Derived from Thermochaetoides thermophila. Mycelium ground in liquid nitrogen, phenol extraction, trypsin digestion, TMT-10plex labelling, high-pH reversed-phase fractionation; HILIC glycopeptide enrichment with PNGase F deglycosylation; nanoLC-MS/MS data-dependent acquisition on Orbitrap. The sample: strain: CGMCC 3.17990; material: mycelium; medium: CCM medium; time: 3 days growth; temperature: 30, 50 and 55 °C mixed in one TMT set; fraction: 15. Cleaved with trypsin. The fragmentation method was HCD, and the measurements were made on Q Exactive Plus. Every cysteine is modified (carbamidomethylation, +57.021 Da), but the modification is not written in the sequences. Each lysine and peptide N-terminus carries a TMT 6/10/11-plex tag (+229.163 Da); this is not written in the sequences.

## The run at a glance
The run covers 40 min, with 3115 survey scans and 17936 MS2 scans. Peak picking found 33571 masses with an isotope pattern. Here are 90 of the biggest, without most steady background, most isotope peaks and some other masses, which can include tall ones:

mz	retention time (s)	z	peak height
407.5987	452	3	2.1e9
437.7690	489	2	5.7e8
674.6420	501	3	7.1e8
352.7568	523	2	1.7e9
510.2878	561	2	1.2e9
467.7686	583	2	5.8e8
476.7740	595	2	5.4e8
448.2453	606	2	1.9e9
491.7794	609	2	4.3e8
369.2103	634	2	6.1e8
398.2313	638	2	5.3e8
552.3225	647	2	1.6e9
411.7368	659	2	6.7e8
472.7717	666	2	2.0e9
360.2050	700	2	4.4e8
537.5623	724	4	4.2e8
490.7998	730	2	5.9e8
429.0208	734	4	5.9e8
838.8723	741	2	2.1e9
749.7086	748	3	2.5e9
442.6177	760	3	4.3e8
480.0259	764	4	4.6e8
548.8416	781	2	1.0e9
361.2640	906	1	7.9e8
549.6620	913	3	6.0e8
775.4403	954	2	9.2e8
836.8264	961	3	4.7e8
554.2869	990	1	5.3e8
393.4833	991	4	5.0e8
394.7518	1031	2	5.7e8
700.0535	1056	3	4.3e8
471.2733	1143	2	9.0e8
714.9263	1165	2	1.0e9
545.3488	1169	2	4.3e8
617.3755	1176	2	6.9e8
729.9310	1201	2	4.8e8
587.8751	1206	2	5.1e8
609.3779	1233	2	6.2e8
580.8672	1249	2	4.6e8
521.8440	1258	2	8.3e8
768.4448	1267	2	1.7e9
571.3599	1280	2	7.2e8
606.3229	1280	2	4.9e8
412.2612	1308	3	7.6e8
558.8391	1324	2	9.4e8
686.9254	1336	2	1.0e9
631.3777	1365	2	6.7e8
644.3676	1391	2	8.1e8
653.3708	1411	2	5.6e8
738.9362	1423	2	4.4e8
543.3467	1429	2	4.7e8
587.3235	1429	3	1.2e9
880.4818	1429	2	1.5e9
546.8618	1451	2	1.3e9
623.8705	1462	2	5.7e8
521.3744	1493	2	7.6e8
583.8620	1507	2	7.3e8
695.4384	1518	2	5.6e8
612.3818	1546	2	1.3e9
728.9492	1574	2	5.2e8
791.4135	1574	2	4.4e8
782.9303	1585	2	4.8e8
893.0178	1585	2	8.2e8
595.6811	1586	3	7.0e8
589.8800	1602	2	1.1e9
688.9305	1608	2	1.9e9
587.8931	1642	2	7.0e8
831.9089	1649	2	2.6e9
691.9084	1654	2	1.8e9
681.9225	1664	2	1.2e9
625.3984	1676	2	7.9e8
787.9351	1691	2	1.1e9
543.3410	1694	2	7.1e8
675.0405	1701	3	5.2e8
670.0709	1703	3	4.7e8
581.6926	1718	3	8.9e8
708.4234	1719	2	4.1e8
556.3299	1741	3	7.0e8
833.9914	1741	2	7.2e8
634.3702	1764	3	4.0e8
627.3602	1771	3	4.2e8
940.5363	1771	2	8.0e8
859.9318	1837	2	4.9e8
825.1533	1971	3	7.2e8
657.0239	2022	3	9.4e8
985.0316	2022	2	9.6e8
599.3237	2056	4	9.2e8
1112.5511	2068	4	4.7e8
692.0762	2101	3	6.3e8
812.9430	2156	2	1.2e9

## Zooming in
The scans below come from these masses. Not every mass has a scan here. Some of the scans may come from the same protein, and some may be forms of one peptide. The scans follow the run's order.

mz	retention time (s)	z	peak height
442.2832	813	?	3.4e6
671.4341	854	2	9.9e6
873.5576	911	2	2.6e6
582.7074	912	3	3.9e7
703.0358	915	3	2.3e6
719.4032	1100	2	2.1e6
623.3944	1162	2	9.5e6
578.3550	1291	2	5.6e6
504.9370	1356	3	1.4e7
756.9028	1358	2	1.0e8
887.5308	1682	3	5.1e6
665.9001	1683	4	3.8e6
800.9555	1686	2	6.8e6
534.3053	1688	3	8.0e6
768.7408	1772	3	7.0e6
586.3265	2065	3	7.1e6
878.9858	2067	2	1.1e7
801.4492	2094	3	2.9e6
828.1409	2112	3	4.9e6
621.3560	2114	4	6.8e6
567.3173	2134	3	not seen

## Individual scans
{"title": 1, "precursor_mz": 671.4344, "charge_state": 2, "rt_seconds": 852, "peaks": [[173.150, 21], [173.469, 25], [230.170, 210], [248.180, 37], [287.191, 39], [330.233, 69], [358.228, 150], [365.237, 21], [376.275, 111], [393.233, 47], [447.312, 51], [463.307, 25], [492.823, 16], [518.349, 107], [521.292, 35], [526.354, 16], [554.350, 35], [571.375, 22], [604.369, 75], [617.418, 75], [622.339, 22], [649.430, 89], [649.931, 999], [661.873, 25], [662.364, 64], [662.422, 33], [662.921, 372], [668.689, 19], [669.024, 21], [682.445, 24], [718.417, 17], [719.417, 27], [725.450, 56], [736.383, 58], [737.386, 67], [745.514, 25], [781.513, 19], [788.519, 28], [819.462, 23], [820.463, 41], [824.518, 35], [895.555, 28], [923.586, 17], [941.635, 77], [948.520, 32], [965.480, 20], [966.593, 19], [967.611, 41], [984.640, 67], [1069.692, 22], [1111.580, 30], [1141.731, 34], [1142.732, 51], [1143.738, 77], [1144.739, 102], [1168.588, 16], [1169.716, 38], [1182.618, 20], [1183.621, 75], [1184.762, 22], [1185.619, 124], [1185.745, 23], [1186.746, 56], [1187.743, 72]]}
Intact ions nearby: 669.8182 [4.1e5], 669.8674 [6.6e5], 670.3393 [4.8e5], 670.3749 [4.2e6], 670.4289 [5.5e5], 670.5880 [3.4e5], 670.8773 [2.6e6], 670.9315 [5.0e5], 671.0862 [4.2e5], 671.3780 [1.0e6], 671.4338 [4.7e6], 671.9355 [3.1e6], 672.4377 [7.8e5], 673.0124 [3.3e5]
Best candidate: IPREVAAK
Reliability: low, 55%
Also possible: none
Source protein: Glutamine synthetase (CTHT_0062540, G0SE59, Chaetomium thermophilum), if the peptide is right
Fragment assignments: {"precursor-17^2": 662.921, "cleaved tag": 230.170, "y_1": 376.275, "y_3": 518.349, "y_4": 617.418, "b_4": 725.450, "y_2": 447.312, "b_5": 824.518, "precursor-18^2": 662.422, "b_6": 895.555, "b_7": 966.593}

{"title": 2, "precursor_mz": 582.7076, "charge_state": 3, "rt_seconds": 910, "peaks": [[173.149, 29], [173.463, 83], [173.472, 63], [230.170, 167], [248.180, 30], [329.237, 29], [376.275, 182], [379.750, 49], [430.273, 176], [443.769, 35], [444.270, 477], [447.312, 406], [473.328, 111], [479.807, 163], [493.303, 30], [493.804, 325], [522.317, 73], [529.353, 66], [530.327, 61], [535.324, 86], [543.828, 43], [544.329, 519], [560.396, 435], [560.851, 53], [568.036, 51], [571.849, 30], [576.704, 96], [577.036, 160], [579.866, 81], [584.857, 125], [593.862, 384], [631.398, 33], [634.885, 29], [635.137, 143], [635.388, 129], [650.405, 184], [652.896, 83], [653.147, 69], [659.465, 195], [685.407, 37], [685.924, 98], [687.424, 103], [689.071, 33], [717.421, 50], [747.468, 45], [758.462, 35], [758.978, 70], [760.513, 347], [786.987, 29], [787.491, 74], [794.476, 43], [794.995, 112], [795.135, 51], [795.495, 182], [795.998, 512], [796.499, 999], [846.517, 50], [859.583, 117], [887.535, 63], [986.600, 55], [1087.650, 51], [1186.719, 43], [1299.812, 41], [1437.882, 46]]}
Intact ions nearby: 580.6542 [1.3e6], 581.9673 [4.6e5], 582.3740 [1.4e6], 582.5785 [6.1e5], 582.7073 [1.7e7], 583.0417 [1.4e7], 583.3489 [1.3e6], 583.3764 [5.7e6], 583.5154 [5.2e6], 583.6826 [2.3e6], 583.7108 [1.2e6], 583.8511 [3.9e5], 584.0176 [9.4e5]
Best candidate: KGNEVTVIAK
Reliability: high, 99%
Also possible: none
Source protein: D-amino-acid oxidase-like protein (CTHT_0037050, G0S7P3, Chaetomium thermophilum)
Fragment assignments: {"b_6^2": 544.329, "b_4^2": 444.270, "y_3": 560.396, "y_2": 447.312, "b_7^2": 593.862, "y_5": 760.513, "b_5^2": 493.804, "y_4": 659.465, "b_8^2": 650.405, "y_1": 376.275, "cleaved tag": 230.170, "precursor-17^3": 577.036, "b_7-18^2": 584.857, "y_6": 859.583, "b_9^2": 685.924, "precursor-18^3": 576.704, "b_6-18^2": 535.324, "b_4": 887.535, "b_5": 986.600, "b_6": 1087.650, "b_3^2": 379.750, "b_7": 1186.719, "b_8": 1299.812}

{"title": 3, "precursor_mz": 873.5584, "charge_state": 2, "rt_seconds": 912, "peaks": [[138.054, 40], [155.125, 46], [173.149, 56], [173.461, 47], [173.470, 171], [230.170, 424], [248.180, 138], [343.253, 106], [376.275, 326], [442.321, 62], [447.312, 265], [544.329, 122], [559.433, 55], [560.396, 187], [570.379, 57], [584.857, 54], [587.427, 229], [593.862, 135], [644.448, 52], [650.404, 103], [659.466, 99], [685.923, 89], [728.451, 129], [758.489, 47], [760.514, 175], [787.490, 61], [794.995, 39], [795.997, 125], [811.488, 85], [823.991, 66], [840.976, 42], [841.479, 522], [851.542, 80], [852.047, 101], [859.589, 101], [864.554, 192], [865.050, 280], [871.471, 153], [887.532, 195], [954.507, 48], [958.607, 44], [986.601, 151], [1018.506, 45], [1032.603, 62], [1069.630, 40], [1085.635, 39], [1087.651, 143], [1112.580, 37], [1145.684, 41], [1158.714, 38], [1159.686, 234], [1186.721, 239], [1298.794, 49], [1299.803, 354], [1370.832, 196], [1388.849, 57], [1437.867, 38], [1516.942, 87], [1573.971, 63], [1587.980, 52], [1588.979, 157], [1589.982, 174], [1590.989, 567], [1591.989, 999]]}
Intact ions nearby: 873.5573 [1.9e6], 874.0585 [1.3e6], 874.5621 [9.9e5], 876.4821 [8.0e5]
The same neutral mass as scan 2, in a different charge state and at about the same time. Recurring here: that scan's b_8, b_8^2, b_9^2, y_1, y_2, y_3, y_4 and y_5.
Best candidate: KGNEVTVIAK
Reliability: high, 99%
Also possible: none
Source protein: D-amino-acid oxidase-like protein (CTHT_0037050, G0S7P3, Chaetomium thermophilum)
Fragment assignments: {"cleaved tag": 230.170, "b_8": 1299.803, "y_1": 376.275, "precursor-17^2": 865.050, "y_2": 447.312, "b_7": 1186.721, "y_9": 1159.686, "b_1": 587.427, "b_9": 1370.832, "b_4": 887.532, "precursor-18^2": 864.554, "y_3": 560.396, "y_5": 760.514, "b_5": 986.601, "b_6": 1087.651, "b_7^2": 593.862, "b_6^2": 544.329, "b_8^2": 650.404, "y_4": 659.466, "b_9^2": 685.923, "a_1": 559.433, "b_7-18^2": 584.857, "b_2": 644.448, "b_3": 758.489, "a_5": 958.607, "b_6-18": 1069.630, "y_8-17": 1085.635}

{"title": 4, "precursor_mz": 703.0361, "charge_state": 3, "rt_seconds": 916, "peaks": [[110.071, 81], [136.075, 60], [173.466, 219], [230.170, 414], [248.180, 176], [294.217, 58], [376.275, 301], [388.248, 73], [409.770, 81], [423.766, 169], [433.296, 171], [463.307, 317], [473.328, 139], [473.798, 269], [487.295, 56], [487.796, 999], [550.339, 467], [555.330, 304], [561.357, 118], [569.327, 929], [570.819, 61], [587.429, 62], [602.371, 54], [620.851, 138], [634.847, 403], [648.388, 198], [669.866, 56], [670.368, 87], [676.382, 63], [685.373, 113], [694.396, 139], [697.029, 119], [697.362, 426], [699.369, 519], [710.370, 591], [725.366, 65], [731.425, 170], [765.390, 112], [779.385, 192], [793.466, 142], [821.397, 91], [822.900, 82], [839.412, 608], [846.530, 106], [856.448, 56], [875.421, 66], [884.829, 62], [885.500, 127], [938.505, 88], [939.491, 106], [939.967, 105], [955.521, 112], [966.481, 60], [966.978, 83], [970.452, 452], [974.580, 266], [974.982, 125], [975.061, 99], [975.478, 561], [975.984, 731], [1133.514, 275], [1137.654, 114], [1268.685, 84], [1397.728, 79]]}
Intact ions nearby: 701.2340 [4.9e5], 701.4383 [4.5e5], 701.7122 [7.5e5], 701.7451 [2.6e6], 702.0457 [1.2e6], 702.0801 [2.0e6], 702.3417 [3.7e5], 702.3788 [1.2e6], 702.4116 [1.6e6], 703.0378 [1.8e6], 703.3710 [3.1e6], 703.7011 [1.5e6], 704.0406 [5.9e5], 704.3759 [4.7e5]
Best candidate: KMGAQYMECSSK
Reliability: high, 99%
Also possible: none
Source protein: Uncharacterized protein (CTHT_0006440, G0RYE8, Chaetomium thermophilum)
Fragment assignments: {"b_5^2": 487.796, "b_6^2": 569.327, "y_5": 839.412, "y_4": 710.370, "b_8^2": 699.369, "y_3": 550.339, "y_6": 970.452, "precursor-17^3": 697.362, "cleaved tag": 230.170, "b_7^2": 634.847, "y_2": 463.307, "y_1": 376.275, "y_7": 1133.514, "b_5": 974.580, "b_9^2": 779.385, "b_4^2": 423.766, "precursor-18^3": 697.029, "b_6": 1137.654, "b_4": 846.530, "y_5-18": 821.397, "b_7": 1268.685, "b_10^2": 822.900, "b_8": 1397.728, "b_3^2": 388.248, "b_1": 587.429, "imm Y": 136.075, "b_1^2": 294.217}

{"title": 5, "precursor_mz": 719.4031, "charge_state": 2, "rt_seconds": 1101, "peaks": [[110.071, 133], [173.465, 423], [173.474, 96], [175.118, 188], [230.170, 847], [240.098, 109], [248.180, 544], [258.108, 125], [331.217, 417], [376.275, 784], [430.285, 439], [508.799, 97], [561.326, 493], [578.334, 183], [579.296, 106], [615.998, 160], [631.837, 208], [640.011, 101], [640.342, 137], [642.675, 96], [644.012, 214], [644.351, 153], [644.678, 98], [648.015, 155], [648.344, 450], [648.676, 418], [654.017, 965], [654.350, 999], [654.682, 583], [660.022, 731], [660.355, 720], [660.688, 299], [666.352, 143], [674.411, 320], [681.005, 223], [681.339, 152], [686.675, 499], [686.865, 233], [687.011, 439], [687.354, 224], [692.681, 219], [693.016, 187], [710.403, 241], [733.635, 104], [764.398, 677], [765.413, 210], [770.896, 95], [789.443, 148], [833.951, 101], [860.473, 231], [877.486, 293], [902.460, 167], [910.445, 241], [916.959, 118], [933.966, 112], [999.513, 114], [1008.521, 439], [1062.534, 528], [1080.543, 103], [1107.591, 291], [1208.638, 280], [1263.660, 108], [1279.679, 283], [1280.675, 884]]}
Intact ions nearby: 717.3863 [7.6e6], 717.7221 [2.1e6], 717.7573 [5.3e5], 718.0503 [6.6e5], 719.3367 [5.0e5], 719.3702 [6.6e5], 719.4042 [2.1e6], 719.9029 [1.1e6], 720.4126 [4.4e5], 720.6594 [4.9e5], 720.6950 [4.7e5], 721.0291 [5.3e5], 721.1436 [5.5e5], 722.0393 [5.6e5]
Best candidate: TVMLGESDK
Reliability: high, 99%
Also possible: none
Source protein: Nudix hydrolase domain-containing protein (CTHT_0040150, G0S8S3, Chaetomium thermophilum)
Fragment assignments: {"cleaved tag": 230.170, "y_1": 376.275, "y_5": 764.398, "b_8": 1062.534, "b_3": 561.326, "b_2": 430.285, "y_7": 1008.521, "b_1": 331.217, "b_4": 674.411, "y_6": 877.486, "y_8": 1107.591, "precursor-18^2": 710.403, "b_6": 860.473, "y_3": 578.334}

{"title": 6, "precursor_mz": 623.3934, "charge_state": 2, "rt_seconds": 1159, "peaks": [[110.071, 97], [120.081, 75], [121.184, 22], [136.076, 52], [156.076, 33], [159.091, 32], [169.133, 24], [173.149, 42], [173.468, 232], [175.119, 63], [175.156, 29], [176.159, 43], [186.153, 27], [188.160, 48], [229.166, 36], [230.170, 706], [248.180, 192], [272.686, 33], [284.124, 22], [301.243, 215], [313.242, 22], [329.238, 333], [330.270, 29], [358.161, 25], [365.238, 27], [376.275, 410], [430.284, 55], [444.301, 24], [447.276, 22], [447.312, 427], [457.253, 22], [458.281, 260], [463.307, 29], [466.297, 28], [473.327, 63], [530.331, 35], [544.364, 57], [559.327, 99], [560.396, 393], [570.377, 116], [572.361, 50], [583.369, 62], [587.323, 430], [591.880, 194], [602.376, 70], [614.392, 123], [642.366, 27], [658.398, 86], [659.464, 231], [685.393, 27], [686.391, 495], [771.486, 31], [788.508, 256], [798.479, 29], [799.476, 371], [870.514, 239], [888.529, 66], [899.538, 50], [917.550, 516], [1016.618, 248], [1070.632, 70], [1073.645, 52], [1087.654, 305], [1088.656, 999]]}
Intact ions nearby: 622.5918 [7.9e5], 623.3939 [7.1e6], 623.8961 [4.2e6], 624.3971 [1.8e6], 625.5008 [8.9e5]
Best candidate: VEEVIAK
Reliability: high, 99%
Also possible: none
Source protein: Zinc finger domain-containing protein (CTHT_0005220, G0RY32, Chaetomium thermophilum)
Fragment assignments: {"cleaved tag": 230.170, "y_6": 917.550, "b_4": 686.391, "b_3": 587.323, "y_2": 447.312, "y_1": 376.275, "y_3": 560.396, "b_5": 799.476, "b_1": 329.238, "b_2": 458.281, "y_5": 788.508, "b_6": 870.514, "y_4": 659.464, "a_1": 301.243, "precursor-18^2": 614.392, "a_3": 559.327, "a_4": 658.398, "a_2": 430.284, "y_6-18": 899.538, "y_5-17": 771.486, "int(EEV)": 358.161}

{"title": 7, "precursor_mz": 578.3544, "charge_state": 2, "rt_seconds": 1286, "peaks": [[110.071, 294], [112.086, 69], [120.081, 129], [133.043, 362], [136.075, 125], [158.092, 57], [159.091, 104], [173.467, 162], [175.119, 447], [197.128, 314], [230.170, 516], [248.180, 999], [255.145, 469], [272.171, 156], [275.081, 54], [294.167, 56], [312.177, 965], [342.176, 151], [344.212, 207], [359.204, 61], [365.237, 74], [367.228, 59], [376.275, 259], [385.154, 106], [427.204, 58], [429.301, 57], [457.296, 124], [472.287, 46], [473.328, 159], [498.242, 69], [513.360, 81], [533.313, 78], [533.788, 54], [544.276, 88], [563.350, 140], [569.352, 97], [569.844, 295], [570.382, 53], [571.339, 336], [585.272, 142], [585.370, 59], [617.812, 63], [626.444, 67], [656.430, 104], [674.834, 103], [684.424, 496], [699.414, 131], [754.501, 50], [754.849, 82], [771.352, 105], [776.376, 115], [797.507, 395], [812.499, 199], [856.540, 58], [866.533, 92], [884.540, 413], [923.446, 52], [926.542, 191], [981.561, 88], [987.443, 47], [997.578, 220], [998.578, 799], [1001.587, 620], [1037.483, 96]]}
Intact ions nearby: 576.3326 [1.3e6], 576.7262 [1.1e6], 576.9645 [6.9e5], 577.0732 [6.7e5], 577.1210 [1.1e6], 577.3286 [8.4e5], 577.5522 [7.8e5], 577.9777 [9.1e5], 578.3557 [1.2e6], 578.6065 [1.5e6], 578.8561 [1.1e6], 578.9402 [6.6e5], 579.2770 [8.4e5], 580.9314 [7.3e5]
Best candidate: NLNILSPR
Reliability: high, 99%
Also possible: none
Source protein: mRNA export factor MEX67 (CTHT_0059630, G0SET4, Chaetomium thermophilum)
Fragment assignments: {"cleaved tag": 230.170, "b_4": 684.424, "y_2-17": 255.145, "y_1": 175.119, "b_6": 884.540, "b_5": 797.507, "b_3": 571.339, "precursor-17^2": 569.844, "b_1": 344.212, "y_7": 812.499, "y_2": 272.171, "y_3-17": 342.176, "y_6": 699.414, "b_2": 457.296, "a_4": 656.430, "precursor-18^2": 569.352, "b_6-18": 866.533, "imm R-17": 112.086, "y_3": 359.204, "y_5": 585.370, "a_6": 856.540, "a_2": 429.301, "y_1-17": 158.092, "y_4": 472.287}

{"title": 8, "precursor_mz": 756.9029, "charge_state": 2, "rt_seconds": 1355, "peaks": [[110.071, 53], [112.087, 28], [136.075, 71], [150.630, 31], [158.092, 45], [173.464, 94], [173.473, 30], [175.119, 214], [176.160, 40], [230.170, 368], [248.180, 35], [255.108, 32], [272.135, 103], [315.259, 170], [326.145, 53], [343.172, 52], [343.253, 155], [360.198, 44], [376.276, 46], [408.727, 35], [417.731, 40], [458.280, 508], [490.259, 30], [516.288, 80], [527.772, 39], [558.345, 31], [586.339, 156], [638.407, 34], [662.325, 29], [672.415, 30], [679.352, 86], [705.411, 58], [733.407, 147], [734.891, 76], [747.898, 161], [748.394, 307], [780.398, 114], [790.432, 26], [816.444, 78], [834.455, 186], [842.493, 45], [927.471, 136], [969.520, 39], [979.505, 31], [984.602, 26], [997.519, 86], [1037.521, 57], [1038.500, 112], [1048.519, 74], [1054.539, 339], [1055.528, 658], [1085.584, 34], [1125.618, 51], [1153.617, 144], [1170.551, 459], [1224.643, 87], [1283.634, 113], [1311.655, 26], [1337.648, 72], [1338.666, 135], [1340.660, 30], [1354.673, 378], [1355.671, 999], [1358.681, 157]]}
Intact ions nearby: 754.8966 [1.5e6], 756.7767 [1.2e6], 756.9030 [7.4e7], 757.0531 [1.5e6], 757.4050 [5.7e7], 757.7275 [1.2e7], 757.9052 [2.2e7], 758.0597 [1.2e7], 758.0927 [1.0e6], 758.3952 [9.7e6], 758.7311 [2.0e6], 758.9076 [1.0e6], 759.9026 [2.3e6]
Best candidate: IDQFTYGVANR
Reliability: high, 99%
Also possible: none
Source protein: a variant or close relative of Glutamine synthetase (CTHT_0062540, G0SE59, Chaetomium thermophilum)
Fragment assignments: {"y_9": 1055.528, "b_2": 458.280, "y_10": 1170.551, "cleaved tag": 230.170, "b_7": 1054.539, "precursor-17^2": 748.394, "y_1": 175.119, "b_5": 834.455, "a_1": 315.259, "precursor-18^2": 747.898, "b_3": 586.339, "b_1": 343.253, "b_4": 733.407, "b_8": 1153.617, "y_8": 927.471, "y_7": 780.398, "y_9-17": 1038.500, "y_2-17": 272.135, "b_9": 1224.643, "b_6": 997.519, "y_6": 679.352, "y_5": 516.288, "b_5-18": 816.444, "imm Y": 136.075, "a_4": 705.411, "b_7-17": 1037.521, "y_3-17": 343.172, "a_8": 1125.618, "y_1-17": 158.092, "y_3": 360.198, "a_6": 969.520, "a_3": 558.345, "b_6-18": 979.505, "y_6-17": 662.325, "imm R-17": 112.087}

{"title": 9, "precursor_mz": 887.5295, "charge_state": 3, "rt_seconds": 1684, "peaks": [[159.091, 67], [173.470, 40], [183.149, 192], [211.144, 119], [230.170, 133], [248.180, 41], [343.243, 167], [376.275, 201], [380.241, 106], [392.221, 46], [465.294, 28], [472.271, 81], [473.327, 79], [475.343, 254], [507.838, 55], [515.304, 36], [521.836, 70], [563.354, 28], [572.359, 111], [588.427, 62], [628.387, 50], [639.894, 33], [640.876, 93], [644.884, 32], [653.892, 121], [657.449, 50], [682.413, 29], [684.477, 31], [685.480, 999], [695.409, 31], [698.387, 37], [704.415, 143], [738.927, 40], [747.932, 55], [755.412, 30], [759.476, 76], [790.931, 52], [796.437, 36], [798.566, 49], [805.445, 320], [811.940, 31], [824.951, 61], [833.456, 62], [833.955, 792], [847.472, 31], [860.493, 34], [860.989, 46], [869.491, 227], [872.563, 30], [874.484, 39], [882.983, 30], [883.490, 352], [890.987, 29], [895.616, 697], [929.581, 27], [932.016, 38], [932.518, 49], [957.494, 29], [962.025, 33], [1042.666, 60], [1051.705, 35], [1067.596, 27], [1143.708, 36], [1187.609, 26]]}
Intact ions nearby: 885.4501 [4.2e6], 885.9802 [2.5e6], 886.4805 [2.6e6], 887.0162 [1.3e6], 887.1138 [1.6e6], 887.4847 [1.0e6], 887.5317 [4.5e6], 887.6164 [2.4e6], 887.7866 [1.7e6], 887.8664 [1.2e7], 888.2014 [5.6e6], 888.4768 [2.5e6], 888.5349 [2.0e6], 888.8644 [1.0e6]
Best candidate: GKDIGITYTSDGVPIPIVK
Reliability: high, 99%
Also possible: none
Source protein: Uncharacterized protein (CTHT_0006440, G0RYE8, Chaetomium thermophilum)
Fragment assignments: {"y_4": 685.480, "b_12^2": 833.955, "y_6": 895.616, "b_13^2": 883.490, "b_11^2": 805.445, "y_2": 475.343, "y_1": 376.275, "int(PI-28)": 183.149, "y_4^2": 343.243, "b_9^2": 704.415, "cleaved tag": 230.170, "b_8^2": 653.892, "int(PI)": 211.144, "b_7^2": 572.359, "b_3^2": 380.241, "b_3": 759.476, "b_6^2": 521.836, "y_3": 588.427, "b_12-18^2": 824.951, "b_6": 1042.666, "b_10^2": 747.932, "b_14^2 isotope": 932.518, "y_5": 798.566, "b_10-18^2": 738.927, "b_13-18^2": 874.484, "b_14^2": 932.016, "b_11-18^2": 796.437, "b_7": 1143.708, "y_8": 1051.705, "b_8-18^2": 644.884, "b_9-18^2": 695.409, "b_4": 872.563, "b_7-18^2": 563.354, "b_5^2": 465.294, "b_5": 929.581}

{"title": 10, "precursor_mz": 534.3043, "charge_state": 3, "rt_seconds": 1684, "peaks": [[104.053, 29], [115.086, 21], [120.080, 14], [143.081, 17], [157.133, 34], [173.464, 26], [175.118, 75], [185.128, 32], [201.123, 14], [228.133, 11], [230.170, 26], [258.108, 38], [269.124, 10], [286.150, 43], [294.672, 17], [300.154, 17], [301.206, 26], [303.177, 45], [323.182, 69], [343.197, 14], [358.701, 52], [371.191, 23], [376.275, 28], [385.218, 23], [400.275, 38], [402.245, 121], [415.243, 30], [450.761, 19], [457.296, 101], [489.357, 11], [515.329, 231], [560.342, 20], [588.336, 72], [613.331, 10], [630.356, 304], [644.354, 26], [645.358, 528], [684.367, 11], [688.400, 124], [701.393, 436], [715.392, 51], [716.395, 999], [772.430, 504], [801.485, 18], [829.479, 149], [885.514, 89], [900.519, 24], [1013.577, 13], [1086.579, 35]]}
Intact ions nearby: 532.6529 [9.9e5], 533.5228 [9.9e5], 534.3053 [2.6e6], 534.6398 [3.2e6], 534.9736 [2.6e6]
Best candidate: AVGMGALAADIVQR
Reliability: high, 99%
Also possible: none
Source protein: 3-phytase (CTHT_0069970, G0SHG8, Chaetomium thermophilum)
Fragment assignments: {"b_6": 716.395, "b_5": 645.358, "y_7": 772.430, "y_6": 701.393, "y_5": 630.356, "y_4": 515.329, "b_7": 829.479, "a_6": 688.400, "y_3": 402.245, "b_3": 457.296, "y_8": 885.514, "y_1": 175.118, "b_4": 588.336, "y_2": 303.177, "y_2-17": 286.150, "int(AAD)": 258.108, "b_2": 400.275, "b_10": 1086.579, "int(AL-28)": 157.133, "int(AL)": 185.128, "imm M": 104.053, "cleaved tag": 230.170, "b_1": 301.206, "b_8": 900.519, "int(LAAD)": 371.191, "y_3-17": 385.218, "int(AA-28)": 115.086, "a_4": 560.342, "a_7": 801.485, "int(ADI)": 300.154, "int(AA)": 143.081, "y_10": 1013.577, "int(VQ)": 228.133, "y_6-17": 684.367, "y_5-17": 613.331}

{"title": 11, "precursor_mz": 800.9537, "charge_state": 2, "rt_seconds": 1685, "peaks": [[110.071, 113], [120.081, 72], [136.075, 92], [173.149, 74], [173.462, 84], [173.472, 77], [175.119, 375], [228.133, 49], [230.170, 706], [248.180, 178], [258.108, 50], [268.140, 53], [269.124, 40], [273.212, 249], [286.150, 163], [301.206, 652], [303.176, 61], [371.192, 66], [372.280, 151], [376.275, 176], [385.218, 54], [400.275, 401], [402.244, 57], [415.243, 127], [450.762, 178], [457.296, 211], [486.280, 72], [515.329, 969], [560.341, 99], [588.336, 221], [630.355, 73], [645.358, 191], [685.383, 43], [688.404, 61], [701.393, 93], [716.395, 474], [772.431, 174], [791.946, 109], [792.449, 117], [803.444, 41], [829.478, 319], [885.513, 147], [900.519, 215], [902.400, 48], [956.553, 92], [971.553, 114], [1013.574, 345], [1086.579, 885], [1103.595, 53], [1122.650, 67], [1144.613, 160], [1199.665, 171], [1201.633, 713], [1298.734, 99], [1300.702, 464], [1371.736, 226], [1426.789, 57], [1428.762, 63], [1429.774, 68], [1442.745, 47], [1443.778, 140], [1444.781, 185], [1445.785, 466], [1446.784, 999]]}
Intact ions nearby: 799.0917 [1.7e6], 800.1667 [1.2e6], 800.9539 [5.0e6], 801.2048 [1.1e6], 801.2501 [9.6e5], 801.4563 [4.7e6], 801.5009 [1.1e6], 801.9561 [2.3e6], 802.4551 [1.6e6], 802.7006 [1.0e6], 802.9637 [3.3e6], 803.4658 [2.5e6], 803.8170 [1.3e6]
Same neutral mass as scan 10, in a different charge state and at about the same time. Shared peaks include scan 10's y_2, y_3, y_4, y_5, y_6, y_7, y_8 and y_10.
Best candidate: AVGMGALAADIVQR
Reliability: high, 99%
Also possible: none
Source protein: 3-phytase (CTHT_0069970, G0SHG8, Chaetomium thermophilum)
Fragment assignments: {"y_4": 515.329, "b_10": 1086.579, "y_12": 1201.633, "cleaved tag": 230.170, "b_1": 301.206, "b_6": 716.395, "y_13": 1300.702, "b_2": 400.275, "y_1": 175.119, "y_10": 1013.574, "b_7": 829.478, "a_1": 273.212, "b_4": 588.336, "b_8": 900.519, "b_3": 457.296, "b_5": 645.358, "y_7": 772.431, "b_11": 1199.665, "y_2-17": 286.150, "y_11": 1144.613, "a_2": 372.280, "y_8": 885.513, "precursor-18^2 isotope": 792.449, "b_9": 971.553, "precursor-18^2": 791.946, "b_12": 1298.734, "a_4": 560.341, "y_6": 701.393, "y_9": 956.553, "y_5": 630.355, "int(LAAD)": 371.192, "y_2": 303.176, "a_6": 688.404, "b_13": 1426.789, "y_3": 402.244, "y_3-17": 385.218, "int(AAD)": 258.108, "int(VQ)": 228.133}

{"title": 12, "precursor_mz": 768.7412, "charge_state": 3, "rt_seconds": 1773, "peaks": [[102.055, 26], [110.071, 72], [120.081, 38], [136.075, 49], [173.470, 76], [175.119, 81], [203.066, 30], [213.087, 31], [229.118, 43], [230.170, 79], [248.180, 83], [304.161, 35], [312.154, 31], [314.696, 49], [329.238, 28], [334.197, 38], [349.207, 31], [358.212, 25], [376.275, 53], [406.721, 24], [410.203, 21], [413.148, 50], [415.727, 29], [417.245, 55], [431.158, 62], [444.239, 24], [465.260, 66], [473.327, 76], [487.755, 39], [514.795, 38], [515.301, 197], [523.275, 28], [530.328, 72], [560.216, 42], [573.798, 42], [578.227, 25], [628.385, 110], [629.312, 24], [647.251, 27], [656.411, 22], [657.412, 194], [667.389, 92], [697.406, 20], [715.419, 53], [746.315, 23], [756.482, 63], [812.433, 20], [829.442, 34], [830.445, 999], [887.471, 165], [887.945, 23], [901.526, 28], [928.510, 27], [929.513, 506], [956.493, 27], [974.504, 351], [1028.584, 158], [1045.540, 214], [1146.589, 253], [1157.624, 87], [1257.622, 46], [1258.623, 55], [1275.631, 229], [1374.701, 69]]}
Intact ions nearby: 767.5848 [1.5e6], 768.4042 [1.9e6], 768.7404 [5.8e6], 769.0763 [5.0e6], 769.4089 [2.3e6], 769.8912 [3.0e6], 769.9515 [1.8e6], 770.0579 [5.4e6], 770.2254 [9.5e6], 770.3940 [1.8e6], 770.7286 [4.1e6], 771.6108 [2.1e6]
Best candidate: VGEISDVVETASGYHLIER via the M+1 peak
Reliability: high, 99%
Also possible: none
Source protein: Peptidyl-prolyl cis-trans isomerase (CTHT_0021760, G0S3M2, Chaetomium thermophilum)
Fragment assignments: {"b_6": 830.445, "b_7": 929.513, "y_8": 974.504, "y_10": 1146.589, "y_11": 1275.631, "y_9": 1045.540, "b_3": 515.301, "y_7": 887.471, "b_8": 1028.584, "b_4": 628.385, "y_5": 667.389, "b_9": 1157.624, "y_1": 175.119, "cleaved tag": 230.170, "imm H": 110.071, "y_4": 530.328, "y_12": 1374.701, "y_3": 417.245, "y_11-18 isotope": 1258.623, "b_5": 715.419, "imm Y": 136.075, "y_11-18": 1257.622, "int(VE)": 229.118, "y_10^2": 573.798, "y_8^2": 487.755, "y_5^2": 334.197, "y_2": 304.161, "int(SD)": 203.066, "y_6^2": 415.727, "y_9^2": 523.275, "b_1": 329.238, "y_8-18": 956.493, "imm E": 102.055, "y_7^2": 444.239, "y_11-18^2": 629.312, "y_6-18^2": 406.721, "b_5-18": 697.406, "b_6-18": 812.433}

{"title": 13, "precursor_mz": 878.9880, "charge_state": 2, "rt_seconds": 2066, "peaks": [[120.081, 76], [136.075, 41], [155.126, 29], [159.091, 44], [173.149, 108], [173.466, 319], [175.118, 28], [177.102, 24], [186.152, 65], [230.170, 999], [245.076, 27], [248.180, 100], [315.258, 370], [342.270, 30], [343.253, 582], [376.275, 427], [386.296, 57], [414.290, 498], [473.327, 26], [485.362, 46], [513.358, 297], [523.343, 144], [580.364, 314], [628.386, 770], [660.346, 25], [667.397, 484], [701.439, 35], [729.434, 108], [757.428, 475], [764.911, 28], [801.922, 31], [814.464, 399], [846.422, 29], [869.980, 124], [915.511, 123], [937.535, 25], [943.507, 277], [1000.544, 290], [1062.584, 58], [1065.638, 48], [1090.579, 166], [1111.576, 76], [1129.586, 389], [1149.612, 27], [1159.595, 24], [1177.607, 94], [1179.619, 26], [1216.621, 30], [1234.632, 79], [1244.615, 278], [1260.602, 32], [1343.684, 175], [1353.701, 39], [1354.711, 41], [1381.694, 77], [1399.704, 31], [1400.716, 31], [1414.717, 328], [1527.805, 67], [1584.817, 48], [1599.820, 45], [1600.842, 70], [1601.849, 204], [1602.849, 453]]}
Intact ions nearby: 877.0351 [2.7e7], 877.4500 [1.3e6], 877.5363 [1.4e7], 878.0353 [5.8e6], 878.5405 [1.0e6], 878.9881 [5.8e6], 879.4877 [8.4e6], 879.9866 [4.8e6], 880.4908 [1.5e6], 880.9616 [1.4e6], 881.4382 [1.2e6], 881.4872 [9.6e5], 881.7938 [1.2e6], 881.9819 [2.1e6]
Best candidate: IAVDEWFSGFK
Reliability: high, 99%
Also possible: none
Source protein: 3-phytase (CTHT_0069970, G0SHG8, Chaetomium thermophilum)
Fragment assignments: {"cleaved tag": 230.170, "b_4": 628.386, "b_1": 343.253, "b_2": 414.290, "y_4": 667.397, "b_5": 757.428, "y_1": 376.275, "y_5": 814.464, "y_7": 1129.586, "a_1": 315.258, "y_10": 1414.717, "y_3": 580.364, "b_3": 513.358, "y_6": 1000.544, "y_8": 1244.615, "b_6": 943.507, "y_9": 1343.684, "b_7": 1090.579, "y_2": 523.343, "precursor-18^2": 869.980, "a_6": 915.511, "a_5": 729.434, "b_8": 1177.607, "b_9": 1234.632, "b_10": 1381.694, "imm F": 120.081, "y_7-18": 1111.576, "a_7": 1062.584, "a_2": 386.296, "a_3": 485.362, "imm W": 159.091, "a_10 isotope": 1354.711, "a_10": 1353.701, "b_9-18": 1216.621, "int(DE)": 245.076, "a_8": 1149.612, "b_8-18": 1159.595}

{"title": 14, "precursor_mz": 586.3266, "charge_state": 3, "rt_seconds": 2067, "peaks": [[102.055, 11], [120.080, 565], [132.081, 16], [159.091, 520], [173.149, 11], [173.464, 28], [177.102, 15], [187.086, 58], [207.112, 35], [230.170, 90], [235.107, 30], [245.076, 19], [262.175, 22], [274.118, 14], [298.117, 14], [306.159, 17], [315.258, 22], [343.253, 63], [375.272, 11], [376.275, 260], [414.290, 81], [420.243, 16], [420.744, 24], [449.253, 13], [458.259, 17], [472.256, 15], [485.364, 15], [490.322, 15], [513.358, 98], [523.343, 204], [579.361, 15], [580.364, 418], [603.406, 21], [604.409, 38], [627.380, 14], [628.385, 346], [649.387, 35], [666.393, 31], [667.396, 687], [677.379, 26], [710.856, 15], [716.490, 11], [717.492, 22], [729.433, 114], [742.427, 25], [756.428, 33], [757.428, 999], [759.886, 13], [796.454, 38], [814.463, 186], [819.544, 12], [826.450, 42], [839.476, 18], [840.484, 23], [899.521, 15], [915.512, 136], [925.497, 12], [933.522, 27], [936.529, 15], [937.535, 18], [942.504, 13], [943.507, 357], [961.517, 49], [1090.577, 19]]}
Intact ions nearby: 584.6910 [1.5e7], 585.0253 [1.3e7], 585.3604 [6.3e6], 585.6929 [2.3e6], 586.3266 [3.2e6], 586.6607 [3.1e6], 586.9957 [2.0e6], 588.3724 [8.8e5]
The same neutral mass as scan 13, at another charge and at about the same time. Shared peaks include that scan's b_5, b_6, b_7, y_1, y_2, y_3, y_4 and y_5.
Best candidate: IAVDEWFSGFK
Reliability: high, 99%
Also possible: none
Source protein: 3-phytase (CTHT_0069970, G0SHG8, Chaetomium thermophilum)
Fragment assignments: {"b_5": 757.428, "y_4": 667.396, "imm F": 120.080, "imm W": 159.091, "y_3": 580.364, "b_6": 943.507, "b_4": 628.385, "y_1": 376.275, "y_2": 523.343, "y_5": 814.463, "a_6": 915.512, "a_5": 729.433, "b_3": 513.358, "cleaved tag": 230.170, "b_2": 414.290, "b_1": 343.253, "y_5-18": 796.454, "y_4-18": 649.387, "int(FS-28)": 207.112, "int(FS)": 235.107, "a_1": 315.258, "y_2^2": 262.175, "int(DE)": 245.076, "b_7": 1090.577, "a_3": 485.364, "b_6-18": 925.497, "imm E": 102.055}

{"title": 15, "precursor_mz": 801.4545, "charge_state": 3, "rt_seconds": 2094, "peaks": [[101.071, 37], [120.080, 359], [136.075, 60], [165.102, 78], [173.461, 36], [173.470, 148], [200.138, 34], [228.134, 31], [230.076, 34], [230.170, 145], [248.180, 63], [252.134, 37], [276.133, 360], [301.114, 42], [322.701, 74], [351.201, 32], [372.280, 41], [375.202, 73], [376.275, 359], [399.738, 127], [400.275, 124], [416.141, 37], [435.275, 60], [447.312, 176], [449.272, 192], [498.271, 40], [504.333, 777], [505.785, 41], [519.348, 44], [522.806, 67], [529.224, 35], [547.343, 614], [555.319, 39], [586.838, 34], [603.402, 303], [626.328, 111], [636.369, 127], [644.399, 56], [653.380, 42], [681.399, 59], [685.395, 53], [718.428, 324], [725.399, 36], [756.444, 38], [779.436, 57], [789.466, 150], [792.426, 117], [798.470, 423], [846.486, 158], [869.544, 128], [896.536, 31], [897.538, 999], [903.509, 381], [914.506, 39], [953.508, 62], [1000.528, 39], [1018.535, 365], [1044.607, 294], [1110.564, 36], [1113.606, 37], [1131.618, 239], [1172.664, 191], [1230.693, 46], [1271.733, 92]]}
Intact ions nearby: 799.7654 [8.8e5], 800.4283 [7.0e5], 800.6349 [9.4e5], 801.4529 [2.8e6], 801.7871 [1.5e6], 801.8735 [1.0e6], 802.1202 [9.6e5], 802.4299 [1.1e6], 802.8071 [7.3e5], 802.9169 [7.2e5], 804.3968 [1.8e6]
Best candidate: GIFPPGVFQVLN(deam)GGADVGAK
Reliability: high, 99%
Also possible: none
Source protein: aldehyde dehydrogenase (NAD(+)) (CTHT_0001500, G0RZ29, Chaetomium thermophilum)
Fragment assignments: {"b_7": 897.538, "y_3": 504.333, "b_3": 547.343, "b_6": 798.470, "y_8": 903.509, "y_9": 1018.535, "int(FQ)": 276.133, "y_1": 376.275, "imm F": 120.080, "y_5": 718.428, "y_4": 603.402, "b_8": 1044.607, "y_10": 1131.618, "b_9": 1172.664, "y_2": 447.312, "y_7": 846.486, "y_6": 789.466, "cleaved tag": 230.170, "a_7": 869.544, "b_2": 400.275, "int(PPGVFQ)": 626.328, "b_10": 1271.733, "int(VFQ)": 375.202, "b_4": 644.399, "y_11": 1230.693, "a_3": 519.348, "int(N(deam)GGA)": 301.114, "a_2": 372.280, "int(PPGVF)": 498.271, "y_9-18": 1000.528, "y_10-18": 1113.606, "int(PPG)": 252.134, "imm Q": 101.071, "int(QV-28)": 200.138, "int(N(deam)GG)": 230.076, "y_5-17^2": 351.201, "int(QV)": 228.134}

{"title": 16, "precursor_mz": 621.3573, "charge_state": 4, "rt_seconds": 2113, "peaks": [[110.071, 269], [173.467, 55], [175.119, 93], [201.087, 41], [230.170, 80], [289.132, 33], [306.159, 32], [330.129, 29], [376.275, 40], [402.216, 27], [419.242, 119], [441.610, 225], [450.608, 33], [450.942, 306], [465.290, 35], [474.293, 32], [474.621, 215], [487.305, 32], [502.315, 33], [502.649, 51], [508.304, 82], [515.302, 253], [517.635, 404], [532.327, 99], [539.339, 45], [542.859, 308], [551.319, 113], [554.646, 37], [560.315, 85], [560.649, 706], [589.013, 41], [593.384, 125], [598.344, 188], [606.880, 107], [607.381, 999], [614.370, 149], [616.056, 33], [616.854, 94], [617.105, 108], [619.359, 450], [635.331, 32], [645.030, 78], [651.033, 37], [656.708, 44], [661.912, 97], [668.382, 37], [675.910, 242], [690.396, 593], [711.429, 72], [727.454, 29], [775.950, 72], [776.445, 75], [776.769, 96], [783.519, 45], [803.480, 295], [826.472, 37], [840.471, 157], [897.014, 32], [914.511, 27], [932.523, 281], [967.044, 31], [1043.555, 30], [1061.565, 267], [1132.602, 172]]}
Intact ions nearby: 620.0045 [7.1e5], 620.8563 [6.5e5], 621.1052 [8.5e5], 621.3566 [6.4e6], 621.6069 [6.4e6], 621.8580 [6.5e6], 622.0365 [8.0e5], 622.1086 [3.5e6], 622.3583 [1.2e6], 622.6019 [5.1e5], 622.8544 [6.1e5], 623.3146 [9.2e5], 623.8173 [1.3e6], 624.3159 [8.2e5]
Best candidate: LGDVLKEHAEELASILMR
Reliability: high, 99%
Also possible: none
Source protein: aldehyde dehydrogenase (NAD(+)) (CTHT_0001500, G0RZ29, Chaetomium thermophilum)
Fragment assignments: {"b_7^2": 607.381, "b_11^3": 560.649, "y_6": 690.396, "y_5": 619.359, "b_10^3": 517.635, "b_6^2": 542.859, "b_8^3": 450.942, "y_7": 803.480, "y_8": 932.523, "imm H": 110.071, "y_9": 1061.565, "b_3": 515.302, "b_8^2": 675.910, "b_9^3": 474.621, "b_12^3": 598.344, "y_10": 1132.602, "b_11^2": 840.471, "b_4": 614.370, "y_3": 419.242, "precursor-17^4": 617.105, "y_4": 532.327, "precursor-18^4": 616.854, "y_1": 175.119, "cleaved tag": 230.170, "b_10^2 isotope": 776.445, "b_10^2": 775.950, "b_9^2": 711.429, "y_15^3": 656.708, "int(AE)": 201.087, "b_14^3": 651.033, "y_2-17": 289.132, "y_11^2": 635.331, "b_12^2": 897.014, "y_2": 306.159, "a_3": 487.305, "b_14-18^2": 967.044, "y_9-18": 1043.555, "b_5": 727.454, "int(AEE)": 330.129, "y_8-18": 914.511, "y_3-17": 402.216}

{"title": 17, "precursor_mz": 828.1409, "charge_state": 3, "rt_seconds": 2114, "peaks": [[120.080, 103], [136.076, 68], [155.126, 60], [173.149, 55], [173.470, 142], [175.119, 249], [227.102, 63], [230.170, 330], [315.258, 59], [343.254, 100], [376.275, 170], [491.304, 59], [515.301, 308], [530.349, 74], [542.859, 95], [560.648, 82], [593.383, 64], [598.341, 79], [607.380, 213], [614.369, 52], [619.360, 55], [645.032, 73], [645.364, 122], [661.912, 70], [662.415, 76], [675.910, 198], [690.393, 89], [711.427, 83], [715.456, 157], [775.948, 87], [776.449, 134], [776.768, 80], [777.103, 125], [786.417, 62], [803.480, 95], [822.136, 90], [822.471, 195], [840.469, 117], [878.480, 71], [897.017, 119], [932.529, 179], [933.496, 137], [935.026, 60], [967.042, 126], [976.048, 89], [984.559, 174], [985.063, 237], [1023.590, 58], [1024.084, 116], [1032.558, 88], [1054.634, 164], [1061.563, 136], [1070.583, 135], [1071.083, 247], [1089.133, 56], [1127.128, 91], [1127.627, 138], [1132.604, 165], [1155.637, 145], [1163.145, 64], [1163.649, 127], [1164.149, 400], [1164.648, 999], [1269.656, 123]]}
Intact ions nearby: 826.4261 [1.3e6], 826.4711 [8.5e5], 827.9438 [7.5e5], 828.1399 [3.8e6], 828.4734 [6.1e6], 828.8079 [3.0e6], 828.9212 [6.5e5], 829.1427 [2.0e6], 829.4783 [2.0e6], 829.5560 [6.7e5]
The same neutral mass as scan 16, in a different charge state and at about the same time. Recurring here: scan 16's b_12^2, y_1, y_5, y_6, y_7, y_8, y_9 and y_10.
Best candidate: LGDVLKEHAEELASILMR
Reliability: high, 99%
Also possible: none
Source protein: aldehyde dehydrogenase (NAD(+)) (CTHT_0001500, G0RZ29, Chaetomium thermophilum)
Fragment assignments: {"cleaved tag": 230.170, "b_3": 515.301, "y_1": 175.119, "y_17^2 isotope": 1071.083, "y_15^2 isotope": 985.063, "b_7^2": 607.380, "b_8^2": 675.910, "precursor-17^3": 822.471, "y_8": 932.529, "y_15^2": 984.559, "y_10": 1132.604, "y_9": 1061.563, "y_17^2": 1070.583, "b_10^2 isotope": 776.449, "b_14-18^2": 967.042, "y_11": 1269.656, "b_12^2": 897.017, "b_11^2": 840.469, "b_15-17^2": 1024.084, "b_1": 343.254, "y_7": 803.480, "b_6^2": 542.859, "precursor-18^3": 822.136, "b_14^2": 976.048, "y_6": 690.393, "b_10^2": 775.948, "b_9^2": 711.427, "y_13^2": 878.480, "y_14^2": 935.026, "a_1": 315.258, "b_15-18^2": 1023.590, "b_16^2": 1089.133, "y_5": 619.360, "b_4": 614.369}
Probable co-eluting peptide: LNDVDFVVEAVPEIPELK, 3+, precursor 828.80. Ions: y_1 376.275, y_4 715.456, b_5 786.417, b_7 1032.558, y_7 1054.634

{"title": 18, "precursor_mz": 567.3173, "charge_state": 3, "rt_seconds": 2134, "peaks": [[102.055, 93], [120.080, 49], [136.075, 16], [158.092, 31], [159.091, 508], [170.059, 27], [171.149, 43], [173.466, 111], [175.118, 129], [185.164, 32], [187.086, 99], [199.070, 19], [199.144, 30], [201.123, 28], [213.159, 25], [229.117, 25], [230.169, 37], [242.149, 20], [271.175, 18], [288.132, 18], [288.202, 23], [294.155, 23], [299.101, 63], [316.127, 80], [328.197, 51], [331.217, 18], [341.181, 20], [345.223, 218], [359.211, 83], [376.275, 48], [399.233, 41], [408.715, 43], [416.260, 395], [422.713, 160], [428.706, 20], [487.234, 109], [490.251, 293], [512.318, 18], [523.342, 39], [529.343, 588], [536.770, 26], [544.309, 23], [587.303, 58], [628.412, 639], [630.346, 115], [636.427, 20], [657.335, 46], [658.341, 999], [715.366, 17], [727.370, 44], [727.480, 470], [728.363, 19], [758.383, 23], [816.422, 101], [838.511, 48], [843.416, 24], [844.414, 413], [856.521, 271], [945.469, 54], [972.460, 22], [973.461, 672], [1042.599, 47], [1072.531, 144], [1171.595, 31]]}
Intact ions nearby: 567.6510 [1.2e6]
Best candidate: EMPAWEVVLAGLR
Reliability: high, 99%
Also possible: none
Source protein: Copper-exporting ATPase-like protein (CTHT_0043360, G0S8T9, Chaetomium thermophilum)
Fragment assignments: {"b_4": 658.341, "b_6": 973.461, "y_6": 628.412, "y_5": 529.343, "imm W": 159.091, "y_7": 727.480, "b_5": 844.414, "y_4": 416.260, "b_2": 490.251, "y_8": 856.521, "y_3": 345.223, "b_7": 1072.531, "y_1": 175.118, "a_4": 630.346, "a_5": 816.422, "imm E": 102.055, "b_1": 359.211, "int(WE)": 316.127, "b_3": 587.303, "a_6": 945.469, "y_3-17": 328.197, "y_8-18": 838.511, "y_9": 1042.599, "int(VV-28)": 171.149, "y_4-17": 399.233, "cleaved tag": 230.169, "int(VL-28)": 185.164, "y_1-17": 158.092, "b_8": 1171.595, "int(VV)": 199.144, "int(EV-28)": 201.123, "int(VL)": 213.159, "int(EV)": 229.117, "y_2": 288.202, "int(LAG)": 242.149, "int(WE-28)": 288.132, "y_2-17": 271.175, "a_1": 331.217, "y_5-17": 512.318}

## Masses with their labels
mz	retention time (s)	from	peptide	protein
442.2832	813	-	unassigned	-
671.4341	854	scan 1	IPREVAAK (uncertain)	Glutamine synthetase (G0SE59), if the peptide is right
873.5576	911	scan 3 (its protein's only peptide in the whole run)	KGNEVTVIAK	D-amino-acid oxidase-like protein (G0S7P3) (rests on one peptide)
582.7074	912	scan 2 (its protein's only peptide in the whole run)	KGNEVTVIAK	D-amino-acid oxidase-like protein (G0S7P3) (rests on one peptide)
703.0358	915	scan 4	KMGAQYMECSSK	Uncharacterized protein (G0RYE8)
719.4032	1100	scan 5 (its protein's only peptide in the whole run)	TVMLGESDK	Nudix hydrolase domain-containing protein (G0S8S3) (rests on one peptide)
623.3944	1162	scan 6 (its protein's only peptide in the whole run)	VEEVIAK	Zinc finger domain-containing protein (G0RY32) (rests on one peptide)
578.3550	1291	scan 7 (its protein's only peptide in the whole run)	NLNILSPR	mRNA export factor MEX67 (G0SET4) (rests on one peptide)
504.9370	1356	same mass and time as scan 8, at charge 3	IDQFTYGVANR	a variant or close relative of Glutamine synthetase (G0SE59)
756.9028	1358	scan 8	IDQFTYGVANR	a variant or close relative of Glutamine synthetase (G0SE59)
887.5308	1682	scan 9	GKDIGITYTSDGVPIPIVK	Uncharacterized protein (G0RYE8)
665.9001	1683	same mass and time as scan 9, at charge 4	GKDIGITYTSDGVPIPIVK	Uncharacterized protein (G0RYE8)
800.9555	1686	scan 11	AVGMGALAADIVQR	3-phytase (G0SHG8)
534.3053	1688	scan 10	AVGMGALAADIVQR	3-phytase (G0SHG8)
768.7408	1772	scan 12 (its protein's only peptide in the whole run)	VGEISDVVETASGYHLIER via the M+1 peak	Peptidyl-prolyl cis-trans isomerase (G0S3M2) (rests on one peptide)
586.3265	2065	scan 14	IAVDEWFSGFK	3-phytase (G0SHG8)
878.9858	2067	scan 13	IAVDEWFSGFK	3-phytase (G0SHG8)
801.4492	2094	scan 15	GIFPPGVFQVLN(deam)GGADVGAK	aldehyde dehydrogenase (NAD(+)) (G0RZ29)
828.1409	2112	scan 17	LGDVLKEHAEELASILMR	aldehyde dehydrogenase (NAD(+)) (G0RZ29)
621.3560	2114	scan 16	LGDVLKEHAEELASILMR	aldehyde dehydrogenase (NAD(+)) (G0RZ29)
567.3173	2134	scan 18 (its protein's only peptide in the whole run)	EMPAWEVVLAGLR	Copper-exporting ATPase-like protein (G0S8T9) (rests on one peptide)

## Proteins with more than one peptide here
- Scans 4 and 9: 2 peptides of Uncharacterized protein (CTHT_0006440, G0RYE8, Chaetomium thermophilum). These scans cover residues 218-229 and 264-282 of its 291 residues.
- Scans 10, 11, 13 and 14: 2 peptides of 3-phytase (CTHT_0069970, G0SHG8, Chaetomium thermophilum). These scans cover residues 291-301 and 308-321 of its 502 residues.
- Scans 15, 16 and 17: 2 peptides of aldehyde dehydrogenase (NAD(+)) (CTHT_0001500, G0RZ29, Chaetomium thermophilum). These scans cover residues 71-88 and 187-206 of its 474 residues.